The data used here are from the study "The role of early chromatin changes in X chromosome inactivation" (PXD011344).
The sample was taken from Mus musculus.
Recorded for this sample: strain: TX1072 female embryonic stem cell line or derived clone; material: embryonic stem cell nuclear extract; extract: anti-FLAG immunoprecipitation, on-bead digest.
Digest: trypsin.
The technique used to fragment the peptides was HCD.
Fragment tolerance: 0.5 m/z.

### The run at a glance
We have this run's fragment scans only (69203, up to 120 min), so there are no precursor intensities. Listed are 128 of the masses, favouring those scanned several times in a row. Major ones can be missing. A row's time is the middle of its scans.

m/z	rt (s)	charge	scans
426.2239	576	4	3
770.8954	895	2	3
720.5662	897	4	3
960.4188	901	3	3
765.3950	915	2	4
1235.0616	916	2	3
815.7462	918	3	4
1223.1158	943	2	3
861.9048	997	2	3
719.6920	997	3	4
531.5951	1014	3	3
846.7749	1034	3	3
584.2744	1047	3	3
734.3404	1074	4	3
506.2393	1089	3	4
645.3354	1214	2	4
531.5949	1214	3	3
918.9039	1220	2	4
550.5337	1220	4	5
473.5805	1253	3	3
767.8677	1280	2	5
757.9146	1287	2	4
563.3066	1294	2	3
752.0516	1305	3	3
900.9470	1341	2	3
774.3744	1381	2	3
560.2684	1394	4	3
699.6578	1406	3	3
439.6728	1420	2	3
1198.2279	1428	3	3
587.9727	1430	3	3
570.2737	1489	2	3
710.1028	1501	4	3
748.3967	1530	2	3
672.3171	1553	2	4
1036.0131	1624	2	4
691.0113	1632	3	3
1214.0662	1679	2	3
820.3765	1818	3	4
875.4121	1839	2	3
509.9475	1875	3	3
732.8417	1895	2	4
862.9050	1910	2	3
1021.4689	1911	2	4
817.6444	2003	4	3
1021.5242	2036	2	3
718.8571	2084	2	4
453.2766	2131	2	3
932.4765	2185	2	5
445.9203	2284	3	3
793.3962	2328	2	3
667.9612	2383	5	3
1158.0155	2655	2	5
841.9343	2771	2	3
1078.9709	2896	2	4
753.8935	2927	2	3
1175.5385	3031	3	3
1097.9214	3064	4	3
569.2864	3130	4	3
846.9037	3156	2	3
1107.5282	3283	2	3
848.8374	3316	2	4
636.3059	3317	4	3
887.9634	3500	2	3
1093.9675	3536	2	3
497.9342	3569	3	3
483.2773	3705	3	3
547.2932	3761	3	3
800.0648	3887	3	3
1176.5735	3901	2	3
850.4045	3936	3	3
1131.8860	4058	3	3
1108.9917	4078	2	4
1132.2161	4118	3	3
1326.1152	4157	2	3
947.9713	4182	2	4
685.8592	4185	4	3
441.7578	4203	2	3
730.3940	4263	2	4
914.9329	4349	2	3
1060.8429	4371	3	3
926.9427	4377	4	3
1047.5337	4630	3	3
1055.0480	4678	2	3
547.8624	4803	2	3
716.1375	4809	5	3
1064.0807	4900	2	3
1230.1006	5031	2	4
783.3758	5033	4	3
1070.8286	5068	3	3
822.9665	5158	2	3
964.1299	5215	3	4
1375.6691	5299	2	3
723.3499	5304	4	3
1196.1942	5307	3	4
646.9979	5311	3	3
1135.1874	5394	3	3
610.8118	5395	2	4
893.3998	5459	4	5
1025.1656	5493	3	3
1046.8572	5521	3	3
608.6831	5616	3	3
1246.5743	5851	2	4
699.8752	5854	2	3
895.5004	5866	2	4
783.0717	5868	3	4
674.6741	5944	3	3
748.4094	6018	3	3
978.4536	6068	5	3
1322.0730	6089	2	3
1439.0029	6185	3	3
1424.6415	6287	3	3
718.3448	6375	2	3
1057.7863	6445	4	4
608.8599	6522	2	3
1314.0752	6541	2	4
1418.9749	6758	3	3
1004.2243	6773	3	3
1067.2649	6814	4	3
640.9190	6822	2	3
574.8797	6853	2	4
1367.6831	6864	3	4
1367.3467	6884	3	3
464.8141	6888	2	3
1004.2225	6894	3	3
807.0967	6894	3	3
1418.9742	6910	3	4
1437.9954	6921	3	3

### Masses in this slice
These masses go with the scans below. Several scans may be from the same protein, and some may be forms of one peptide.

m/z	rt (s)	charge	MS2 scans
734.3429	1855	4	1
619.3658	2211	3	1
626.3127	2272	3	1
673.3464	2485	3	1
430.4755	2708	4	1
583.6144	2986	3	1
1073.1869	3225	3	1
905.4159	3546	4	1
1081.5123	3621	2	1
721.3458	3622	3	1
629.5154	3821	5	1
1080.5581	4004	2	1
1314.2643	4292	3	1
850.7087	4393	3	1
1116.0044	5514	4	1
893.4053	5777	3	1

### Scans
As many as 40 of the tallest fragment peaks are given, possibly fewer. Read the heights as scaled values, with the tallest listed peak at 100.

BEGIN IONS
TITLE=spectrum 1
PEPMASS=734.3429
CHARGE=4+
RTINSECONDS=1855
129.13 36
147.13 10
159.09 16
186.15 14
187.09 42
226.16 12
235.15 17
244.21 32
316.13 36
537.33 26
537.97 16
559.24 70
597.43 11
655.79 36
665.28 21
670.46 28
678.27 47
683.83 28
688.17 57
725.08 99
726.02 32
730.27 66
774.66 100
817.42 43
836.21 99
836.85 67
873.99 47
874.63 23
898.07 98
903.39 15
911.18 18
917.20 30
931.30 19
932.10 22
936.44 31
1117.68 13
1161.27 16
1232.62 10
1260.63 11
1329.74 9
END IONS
Matched peaks: 147.13 (y1 +K); 244.21 (y2 +P); 537.33 (y9²⁺); 559.24 (y14³⁺); 678.27 (y17³⁺ +LED); 1117.68 (y19²⁺ +SD); 1161.27 (y20²⁺ +S); 774.66 (y20³⁺); 817.42 (y21³⁺ +K); 836.21 (y22³⁺ +G); 917.20 (y24³⁺ +EL); 187.09 (b2 +GE); 316.13 (b3 +E); 903.39 (b9); 1260.63 (b12 +LED); 688.17 (b13²⁺ +N); 931.30 (b17²⁺); 898.07 (b24³⁺); 129.13 (y1-H2O); 226.16 (y2-H2O); 1232.62 (a12); 597.43 (y15³⁺ or b6-NH3); 873.99 (b16²⁺ or y23³⁺); 159.09 (imm W)
Hits:
  GEELGKSSDLEDNRSEDSVRPWTCPK (99%)

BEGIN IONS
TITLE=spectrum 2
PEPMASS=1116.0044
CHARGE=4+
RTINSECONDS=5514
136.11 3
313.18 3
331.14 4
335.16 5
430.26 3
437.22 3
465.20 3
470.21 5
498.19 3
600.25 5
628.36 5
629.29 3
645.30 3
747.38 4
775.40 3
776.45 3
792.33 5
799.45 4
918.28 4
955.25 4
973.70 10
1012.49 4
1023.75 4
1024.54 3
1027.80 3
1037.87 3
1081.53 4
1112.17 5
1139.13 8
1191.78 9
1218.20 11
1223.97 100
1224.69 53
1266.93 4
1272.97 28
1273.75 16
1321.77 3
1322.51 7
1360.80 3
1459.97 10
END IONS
Matched peaks: 1223.97 (y33³⁺); 1272.97 (y34³⁺ +F); 1321.77 (y35³⁺ +F); 335.16 (b3 +YGN); 498.19 (b4 +Y); 645.30 (b5 +F); 792.33 (b6 +F); 628.36 (b5-NH3); 775.40 (b6-NH3); 470.21 (a4)
Hits:
  YGNYFFPGTGDMYEVGAESGRYYCLNVPLRDGIDDQSYK at M+1 (60%)

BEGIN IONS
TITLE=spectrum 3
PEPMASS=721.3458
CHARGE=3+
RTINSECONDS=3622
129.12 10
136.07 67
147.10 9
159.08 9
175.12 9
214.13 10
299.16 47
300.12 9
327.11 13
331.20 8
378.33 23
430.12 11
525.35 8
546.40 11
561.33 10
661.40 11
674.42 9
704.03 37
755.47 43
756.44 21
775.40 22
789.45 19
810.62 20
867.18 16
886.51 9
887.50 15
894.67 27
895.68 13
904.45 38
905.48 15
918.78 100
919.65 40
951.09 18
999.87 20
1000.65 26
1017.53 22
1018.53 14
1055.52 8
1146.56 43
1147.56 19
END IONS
Matched peaks: 147.10 (y1 +K); 755.47 (y6); 378.33 (y6²⁺); 704.03 (y12²⁺); 867.18 (y15²⁺ +LNV); 918.78 (y16²⁺ +C); 327.11 (b2 +YY); 430.12 (b3 +C); 129.12 (y1-H2O); 299.16 (a2); 810.62 (y14²⁺ or b14-H2O²⁺); 999.87 (y17²⁺ or b17-H2O²⁺); 136.07 (imm Y)
Hits:
  YYCLNVPLRDGIDDQSYK (99%)

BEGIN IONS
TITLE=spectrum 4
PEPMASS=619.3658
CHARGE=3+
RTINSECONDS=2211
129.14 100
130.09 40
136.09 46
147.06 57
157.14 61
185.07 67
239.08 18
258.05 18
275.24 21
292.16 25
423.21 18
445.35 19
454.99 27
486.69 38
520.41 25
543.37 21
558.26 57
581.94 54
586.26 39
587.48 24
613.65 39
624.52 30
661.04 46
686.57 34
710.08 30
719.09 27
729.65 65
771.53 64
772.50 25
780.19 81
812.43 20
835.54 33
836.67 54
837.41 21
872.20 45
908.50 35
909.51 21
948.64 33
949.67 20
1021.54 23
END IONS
Matched peaks: 147.06 (y1 +K); 275.24 (y2 +K); 771.53 (y6); 908.50 (y7 +H); 454.99 (y7²⁺); 1021.54 (y8 +L); 661.04 (y11²⁺ +SLV); 729.65 (y12²⁺ +H); 486.69 (y12³⁺); 780.19 (y13²⁺ +T); 520.41 (y13³⁺); 836.67 (y14²⁺ +L); 558.26 (y14³⁺); 872.20 (y15²⁺ +A); 581.94 (y15³⁺); 185.07 (b2 +LA); 835.54 (b8); 948.64 (b9 +L); 543.37 (b10²⁺ +H); 710.08 (b13²⁺ +YGL); 129.14 (y1-H2O); 157.14 (a2); 613.65 (precursor-H2O³⁺); 136.09 (imm Y); 772.50 (y6 M+1); 909.51 (y7 M+1); 949.67 (b9 M+1)
Hits:
  LALTHSLVLHYGLYKK (99%)

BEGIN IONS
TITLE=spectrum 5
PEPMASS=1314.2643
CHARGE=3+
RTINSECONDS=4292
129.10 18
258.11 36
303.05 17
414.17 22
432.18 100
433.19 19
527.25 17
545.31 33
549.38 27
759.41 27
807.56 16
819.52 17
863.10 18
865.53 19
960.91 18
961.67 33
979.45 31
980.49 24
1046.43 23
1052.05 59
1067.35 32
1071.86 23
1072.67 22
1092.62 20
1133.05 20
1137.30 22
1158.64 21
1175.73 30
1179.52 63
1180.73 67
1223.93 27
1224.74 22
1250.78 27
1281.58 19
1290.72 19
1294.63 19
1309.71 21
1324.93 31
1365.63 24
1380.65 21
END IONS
Matched peaks: 549.38 (y5); 865.53 (y8 +SND); 979.45 (y9 +N); 1092.62 (y10 +L); 1179.52 (y11 +S); 1365.63 (y13 +SV); 819.52 (y16²⁺ +QGS); 863.10 (y17²⁺ +S); 960.91 (y19²⁺ +PV); 1137.30 (y22²⁺ +KGS[Phospho]); 1180.73 (y23²⁺ +S); 1133.05 (y33³⁺); 303.05 (b3 +SSQ); 432.18 (b4 +E); 545.31 (b5 +I); 1294.63 (b12); 129.10 (y1-H2O); 414.17 (b4-H2O); 527.25 (b5-H2O); 1223.93 (y24²⁺ or y36-H3PO4³⁺); 1281.58 (precursor-H3PO4³⁺); 433.19 (b4 M+1); 980.49 (y9 M+1)
Hits:
  SSQEIETSSCLESLSSKGS[Phospho]PVSQGSSVSLNSNDSAMLK (50%)
  SSQEIETSSCLESLSS[Phospho]KGSPVSQGSSVSLNSNDSAMLK (10%)
  SSQEIETSSCLESLS[Phospho]SKGSPVSQGSSVSLNSNDSAMLK (10%)
The fragments leave the site open.

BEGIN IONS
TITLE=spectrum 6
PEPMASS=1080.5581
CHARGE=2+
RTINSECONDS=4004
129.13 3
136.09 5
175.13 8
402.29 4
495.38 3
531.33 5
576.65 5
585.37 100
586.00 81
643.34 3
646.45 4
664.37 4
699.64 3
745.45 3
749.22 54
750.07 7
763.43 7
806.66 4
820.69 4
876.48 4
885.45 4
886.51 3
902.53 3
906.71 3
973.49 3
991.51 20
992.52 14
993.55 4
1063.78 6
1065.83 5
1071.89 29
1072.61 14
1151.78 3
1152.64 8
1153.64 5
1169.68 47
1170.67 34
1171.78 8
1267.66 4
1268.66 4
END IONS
Matched peaks: 175.13 (y1 +R); 402.29 (y3 +NL); 902.53 (y7); 1169.68 (y10 +GPI); 585.37 (y10²⁺); 699.64 (y12²⁺ +ID); 749.22 (y13²⁺ +V); 906.71 (y16²⁺ +SLD); 664.37 (b7); 763.43 (b8 +V); 876.48 (b9 +I); 991.51 (b10 +D); 885.45 (y7-NH3); 1151.78 (y10-H2O); 1152.64 (y10-NH3); 1267.66 (y11-NH3); 646.45 (b7-H2O); 745.45 (b8-H2O); 973.49 (b10-H2O); 1071.89 (precursor-H2O²⁺); 886.51 (y7-NH3 M+1); 992.52 (b10 M+1); 1153.64 (y10-NH3 M+1); 1170.67 (y10 M+1); 1268.66 (y11-NH3 M+1)
Hits:
  GSGFSLDVIDGPISQRENLR (99%)

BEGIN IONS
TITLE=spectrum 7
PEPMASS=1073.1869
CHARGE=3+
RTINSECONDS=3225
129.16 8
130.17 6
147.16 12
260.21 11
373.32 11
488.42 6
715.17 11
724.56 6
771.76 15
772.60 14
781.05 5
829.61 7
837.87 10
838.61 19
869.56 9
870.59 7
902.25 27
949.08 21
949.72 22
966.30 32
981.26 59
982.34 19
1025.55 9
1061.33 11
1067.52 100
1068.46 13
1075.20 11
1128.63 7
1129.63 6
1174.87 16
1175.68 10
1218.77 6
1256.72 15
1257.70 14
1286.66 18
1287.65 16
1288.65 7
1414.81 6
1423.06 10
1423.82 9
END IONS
Matched peaks: 147.16 (y1 +K); 260.21 (y2 +L); 373.32 (y3 +L); 488.42 (y4 +D); 869.56 (y7 +SFF); 1128.63 (y10 +SGD); 1286.66 (y12 +GT); 1414.81 (y13 +Q); 837.87 (b16²⁺); 902.25 (b17²⁺ +K); 966.30 (b18²⁺ +Q); 1174.87 (b23²⁺); 1423.06 (b27²⁺); 949.08 (b27³⁺); 129.16 (y1-H2O); 1129.63 (y10 M+1); 1287.65 (y12 M+1)
Hits:
  SGPSLHREYGSTSSIDKQGTSGDSFFDLLK at M+1 (35%)

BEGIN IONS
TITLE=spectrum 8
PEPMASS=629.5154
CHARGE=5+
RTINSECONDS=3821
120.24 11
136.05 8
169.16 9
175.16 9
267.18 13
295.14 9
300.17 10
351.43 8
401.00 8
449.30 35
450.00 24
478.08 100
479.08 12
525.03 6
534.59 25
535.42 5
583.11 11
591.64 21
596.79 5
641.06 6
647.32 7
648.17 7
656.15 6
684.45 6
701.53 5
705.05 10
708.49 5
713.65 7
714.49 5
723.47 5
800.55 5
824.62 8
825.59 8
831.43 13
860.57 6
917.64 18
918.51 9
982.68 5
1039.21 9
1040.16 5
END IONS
Matched peaks: 175.16 (y1 +R); 701.53 (y6); 351.43 (y6²⁺); 800.55 (y7 +V); 401.00 (y7²⁺); 449.30 (y8²⁺ +P); 478.08 (y9²⁺ +G); 534.59 (y10²⁺ +L); 591.64 (y11²⁺ +N); 656.15 (y12²⁺ +E); 713.65 (y13²⁺ +D); 295.14 (b2 +FF); 641.06 (b9²⁺); 824.62 (b12²⁺ +YFG); 917.64 (b14²⁺ +AD); 1039.21 (b16²⁺ +EN); 684.45 (y6-NH3); 267.18 (a2); 136.05 (imm Y)
Hits:
  FFYQKEHWNYFGADENLGPVAVSIRR (99%)

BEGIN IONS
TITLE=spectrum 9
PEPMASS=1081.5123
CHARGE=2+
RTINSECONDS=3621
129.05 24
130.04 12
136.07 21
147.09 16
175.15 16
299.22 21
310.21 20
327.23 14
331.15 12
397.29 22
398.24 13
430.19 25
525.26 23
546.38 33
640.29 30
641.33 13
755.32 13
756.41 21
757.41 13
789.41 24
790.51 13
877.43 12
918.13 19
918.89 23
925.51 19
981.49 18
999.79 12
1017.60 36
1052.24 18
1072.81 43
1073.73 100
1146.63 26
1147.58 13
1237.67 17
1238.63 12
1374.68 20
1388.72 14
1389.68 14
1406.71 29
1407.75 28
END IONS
Same neutral mass as scan 3, at another charge and at about the same time. Shared peaks include that scan's b2, b3, y1 and y6.
Matched peaks: 147.09 (y1 +K); 310.21 (y2 +Y); 397.29 (y3 +S); 755.32 (y6 +DDQ); 925.51 (y8 +GI); 1406.71 (y12); 327.23 (b2 +YY); 430.19 (b3 +C); 756.41 (b6 +LNV); 1237.67 (b10); 129.05 (y1-H2O); 1388.72 (y12-H2O); 299.22 (a2); 525.26 (y4 or b4-H2O); 640.29 (y5 or b5-NH3); 1072.81 (precursor-H2O²⁺); 757.41 (b6 M+1); 1238.63 (b10 M+1); 1389.68 (y12-H2O M+1)
Hits:
  YYCLNVPLRDGIDDQSYK (99%)

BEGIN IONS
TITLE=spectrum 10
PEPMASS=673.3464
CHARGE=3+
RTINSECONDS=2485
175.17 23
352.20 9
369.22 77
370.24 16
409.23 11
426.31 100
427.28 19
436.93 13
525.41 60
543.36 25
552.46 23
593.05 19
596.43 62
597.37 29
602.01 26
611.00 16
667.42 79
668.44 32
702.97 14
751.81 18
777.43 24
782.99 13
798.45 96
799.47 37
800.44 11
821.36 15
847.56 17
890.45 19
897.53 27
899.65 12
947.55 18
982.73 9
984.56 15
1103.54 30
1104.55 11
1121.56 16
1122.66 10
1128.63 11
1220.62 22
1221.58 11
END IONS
Matched peaks: 175.17 (y1 +R); 369.22 (y3 +PP); 426.31 (y4 +G); 525.41 (y5 +V); 596.43 (y6 +A); 667.42 (y7 +A); 798.45 (y8 +M); 897.53 (y9 +V); 984.56 (y10 +S); 1128.63 (y12 +GS); 777.43 (b7); 890.45 (b8 +L); 947.55 (b9 +G); 1121.56 (b11 +SS); 1220.62 (b12 +V); 611.00 (b12²⁺); 352.20 (y3-NH3); 409.23 (y4-NH3); 1103.54 (b11-H2O); 552.46 (b11-H2O²⁺); 602.01 (b12-H2O²⁺); 702.97 (b14-H2O²⁺); 370.24 (y3 M+1); 427.28 (y4 M+1); 597.37 (y6 M+1); 668.44 (y7 M+1); 799.47 (y8 M+1); 1104.55 (b11-H2O M+1); 1122.66 (b11 M+1); 1221.58 (b12 M+1)
Hits:
  FRSQNGSLGSSVMAAVGPPR (99%)

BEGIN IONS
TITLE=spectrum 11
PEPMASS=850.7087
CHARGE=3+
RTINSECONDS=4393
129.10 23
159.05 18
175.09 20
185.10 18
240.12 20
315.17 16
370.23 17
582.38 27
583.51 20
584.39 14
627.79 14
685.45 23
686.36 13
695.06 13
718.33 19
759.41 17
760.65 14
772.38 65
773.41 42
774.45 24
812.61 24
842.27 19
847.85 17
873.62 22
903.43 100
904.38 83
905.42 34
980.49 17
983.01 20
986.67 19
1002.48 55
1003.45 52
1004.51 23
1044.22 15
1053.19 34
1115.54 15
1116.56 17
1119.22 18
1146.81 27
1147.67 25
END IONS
Matched peaks: 175.09 (y1 +R); 582.38 (y4 +PYF); 685.45 (y5 +C); 772.38 (y6 +S); 903.43 (y7 +M); 1002.48 (y8 +V); 1115.54 (y9 +L); 1146.81 (y20²⁺); 315.17 (b4); 240.12 (b3-H2O); 686.36 (y5 M+1); 773.41 (y6 M+1)
Hits:
  GSLGMDQGDDKSNELVMSCPYFR at M+1 (75%)
  GSLGMDQGDDKSN[Deamidated]ELVMSCPYFR (10%)
Deamidation and a 13C precursor both add about 1 Da.

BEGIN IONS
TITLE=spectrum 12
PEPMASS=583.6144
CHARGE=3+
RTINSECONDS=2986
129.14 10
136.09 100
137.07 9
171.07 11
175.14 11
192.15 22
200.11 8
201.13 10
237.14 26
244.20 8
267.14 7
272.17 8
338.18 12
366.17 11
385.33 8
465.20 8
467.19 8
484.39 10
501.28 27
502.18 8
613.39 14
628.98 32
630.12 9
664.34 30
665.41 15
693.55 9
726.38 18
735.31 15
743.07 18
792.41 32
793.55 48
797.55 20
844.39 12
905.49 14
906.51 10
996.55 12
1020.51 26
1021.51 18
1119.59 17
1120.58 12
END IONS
Matched peaks: 175.14 (y1 +R); 338.18 (y2 +Y); 501.28 (y3 +Y); 664.34 (y4 +Y); 735.31 (y5 +A); 792.41 (y6 +G); 905.49 (y7 +L); 1020.51 (y8 +D); 1119.59 (y9 +V); 628.98 (y10²⁺ +H); 693.55 (y11²⁺ +E); 743.07 (y12²⁺ +V); 793.55 (y13²⁺ +T); 844.39 (b7); 996.55 (b9-H2O); 237.14 (a2); 465.20 (a4); 136.09 (imm Y); 502.18 (y3 M+1); 665.41 (y4 M+1); 1021.51 (y8 M+1); 1120.58 (y9 M+1)
Hits:
  YTVEHVDLGAYYYR (99%)

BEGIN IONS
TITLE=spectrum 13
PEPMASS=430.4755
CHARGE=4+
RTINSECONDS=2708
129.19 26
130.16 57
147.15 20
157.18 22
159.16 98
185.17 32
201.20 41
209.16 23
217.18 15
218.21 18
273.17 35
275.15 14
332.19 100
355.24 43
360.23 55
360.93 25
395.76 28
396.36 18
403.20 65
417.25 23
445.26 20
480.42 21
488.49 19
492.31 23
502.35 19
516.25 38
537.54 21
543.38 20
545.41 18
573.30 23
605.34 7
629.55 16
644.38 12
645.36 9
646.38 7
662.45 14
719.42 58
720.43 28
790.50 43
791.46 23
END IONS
Matched peaks: 147.15 (y1 +K); 218.21 (y2 +A); 355.24 (y3 +H); 492.31 (y4 +H); 605.34 (y5 +L); 662.45 (y6 +G); 719.42 (y7 +G); 360.23 (y7²⁺); 790.50 (y8 +A); 395.76 (y8²⁺); 217.18 (b2 +IC); 332.19 (b3 +D); 445.26 (b4 +I); 516.25 (b5 +A); 129.19 (y1-H2O); 130.16 (y1-NH3); 201.20 (y2-NH3); 644.38 (y6-H2O); 417.25 (a4); 159.16 (imm W); 720.43 (y7 M+1); 791.46 (y8 M+1)
Hits:
  ICDIAINWAGGLHHAK (99%)

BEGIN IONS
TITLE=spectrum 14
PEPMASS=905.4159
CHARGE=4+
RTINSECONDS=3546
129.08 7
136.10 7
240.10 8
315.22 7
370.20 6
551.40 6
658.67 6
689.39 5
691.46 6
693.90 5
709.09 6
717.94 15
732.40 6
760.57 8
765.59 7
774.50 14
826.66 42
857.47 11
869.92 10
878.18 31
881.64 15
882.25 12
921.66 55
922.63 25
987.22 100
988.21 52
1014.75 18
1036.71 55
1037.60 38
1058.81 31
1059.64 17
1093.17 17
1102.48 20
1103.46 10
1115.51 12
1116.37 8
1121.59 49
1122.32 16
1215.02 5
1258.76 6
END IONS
Matched peaks: 732.40 (y7); 826.66 (y14²⁺); 878.18 (y15²⁺ +C); 921.66 (y16²⁺ +S); 987.22 (y17²⁺ +M); 658.67 (y17³⁺); 1036.71 (y18²⁺ +V); 691.46 (y18³⁺); 1093.17 (y19²⁺ +L); 1215.02 (y21²⁺ +NE); 1058.81 (y28³⁺); 1102.48 (y29³⁺ +M); 1121.59 (y30³⁺ +G); 315.22 (b4); 689.39 (b7 +MDQ); 717.94 (b14²⁺); 774.50 (b15²⁺ +L); 129.08 (y1-H2O); 240.10 (b3-H2O); 882.25 (y23³⁺ or b24³⁺); 1115.51 (y30-H2O³⁺ or y30-NH3³⁺); 136.10 (imm Y)
Hits:
  GSLGMDQGDDKSNELVMSCPYFRNEIGGEGERK (90%)

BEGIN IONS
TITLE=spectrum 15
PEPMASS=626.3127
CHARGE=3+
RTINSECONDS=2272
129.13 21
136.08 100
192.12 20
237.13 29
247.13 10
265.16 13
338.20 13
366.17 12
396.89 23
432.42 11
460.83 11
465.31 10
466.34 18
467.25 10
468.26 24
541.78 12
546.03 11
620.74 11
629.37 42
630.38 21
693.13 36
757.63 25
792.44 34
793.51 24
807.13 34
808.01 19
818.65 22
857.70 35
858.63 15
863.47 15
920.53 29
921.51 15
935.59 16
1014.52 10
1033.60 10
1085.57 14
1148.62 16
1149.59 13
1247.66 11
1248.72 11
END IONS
Against scan 12, the neutral mass is about 128.09 Da heavier. Moved by the same mass: scan 12's y2 to 466.34 (y3 here), y3 to 629.37 (y4 here), y4 to 792.44 (y5 here), y5 to 863.47 (y6 here), y6 to 920.53 (y7 here).
Matched peaks: 466.34 (y3 +YRK); 629.37 (y4 +Y); 792.44 (y5 +Y); 396.89 (y5²⁺); 863.47 (y6 +A); 432.42 (y6²⁺); 920.53 (y7 +G); 460.83 (y7²⁺); 1033.60 (y8 +L); 1148.62 (y9 +D); 1247.66 (y10 +V); 693.13 (y11²⁺ +H); 757.63 (y12²⁺ +E); 807.13 (y13²⁺ +V); 857.70 (y14²⁺ +T); 265.16 (b2 +YT); 1014.52 (b9); 1085.57 (b10 +A); 1248.72 (b11 +Y); 129.13 (y1-H2O); 237.13 (a2); 465.31 (a4); 247.13 (b2-H2O or b4²⁺); 620.74 (precursor-H2O³⁺); 136.08 (imm Y); 921.51 (y7 M+1); 1149.59 (y9 M+1)
Hits:
  YTVEHVDLGAYYYRK (99%)

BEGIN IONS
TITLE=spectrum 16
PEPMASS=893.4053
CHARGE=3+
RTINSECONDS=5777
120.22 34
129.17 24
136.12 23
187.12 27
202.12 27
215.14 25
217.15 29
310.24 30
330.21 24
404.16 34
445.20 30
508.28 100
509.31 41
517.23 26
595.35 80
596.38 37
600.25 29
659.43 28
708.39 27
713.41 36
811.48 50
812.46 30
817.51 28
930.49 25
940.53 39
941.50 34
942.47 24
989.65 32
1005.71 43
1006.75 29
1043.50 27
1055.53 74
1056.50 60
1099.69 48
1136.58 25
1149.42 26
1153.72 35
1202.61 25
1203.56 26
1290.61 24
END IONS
Matched peaks: 310.24 (y2 +YK); 508.28 (y4 +PT); 595.35 (y5 +S); 708.39 (y6 +I); 811.48 (y7 +C); 940.53 (y8 +E); 1055.53 (y9 +D); 1202.61 (y10 +F); 202.12 (b2 +SN); 404.16 (b4 +SD); 517.23 (b5 +I); 129.17 (y1-H2O); 600.25 (b6-H2O); 713.41 (b7-H2O); 930.49 (b9-NH3); 1043.50 (b10-NH3); 120.22 (imm F); 136.12 (imm Y); 509.31 (y4 M+1); 596.38 (y5 M+1); 1056.50 (y9 M+1)
Hits:
  SNSDITISELDVDSFDECISPTYK (99%)

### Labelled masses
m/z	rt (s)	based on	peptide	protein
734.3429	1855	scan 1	GEELGKSSDLEDNRSEDSVRPWTCPK	Sipa1l1
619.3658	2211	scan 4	LALTHSLVLHYGLYKK	Hdac3
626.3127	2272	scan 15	YTVEHVDLGAYYYRK	Sipa1l1
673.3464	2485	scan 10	FRSQNGSLGSSVMAAVGPPR	Sipa1l1
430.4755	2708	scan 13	ICDIAINWAGGLHHAK	Hdac3
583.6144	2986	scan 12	YTVEHVDLGAYYYR	Sipa1l1
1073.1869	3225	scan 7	SGPSLHREYGSTSSIDKQGTSGDSFFDLLK at M+1 (only a guess)	Sipa1l1, if the peptide is right
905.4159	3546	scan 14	GSLGMDQGDDKSNELVMSCPYFRNEIGGEGERK	Sipa1l1
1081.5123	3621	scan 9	YYCLNVPLRDGIDDQSYK	Hdac3
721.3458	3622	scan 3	YYCLNVPLRDGIDDQSYK	Hdac3
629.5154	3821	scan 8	FFYQKEHWNYFGADENLGPVAVSIRR	Sipa1l1
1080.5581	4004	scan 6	GSGFSLDVIDGPISQRENLR	Sipa1l1
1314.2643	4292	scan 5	SSQEIETSSCLESLSSKGS[Phospho]PVSQGSSVSLNSNDSAMLK (only a guess)	Sipa1l1, if the peptide is right
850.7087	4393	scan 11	GSLGMDQGDDKSNELVMSCPYFR at M+1 (uncertain)	Sipa1l1
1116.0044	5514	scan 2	YGNYFFPGTGDMYEVGAESGRYYCLNVPLRDGIDDQSYK at M+1 (uncertain)	Hdac3, if the peptide is right
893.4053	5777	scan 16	SNSDITISELDVDSFDECISPTYK	Sipa1l1

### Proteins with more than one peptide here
- Scans 1, 6, 8, 10, 11, 12, 14, 15 and 16: 9 peptides of Signal-induced proliferation-associated 1-like protein 1 (Sipa1l1, Q8C0T5). These scans cover residues 39-58, 174-197, 254-273, 304-329, 396-428 and 480-520 of its 1782 residues. Scans 5 and 7 may belong here too.
- Scans 3, 4, 9 and 13: 3 peptides of Histone deacetylase 3 (Hdac3, O88895). These scans cover residues 29-44, 122-137 and 216-233 of its 428 residues. Scan 2 may belong here too.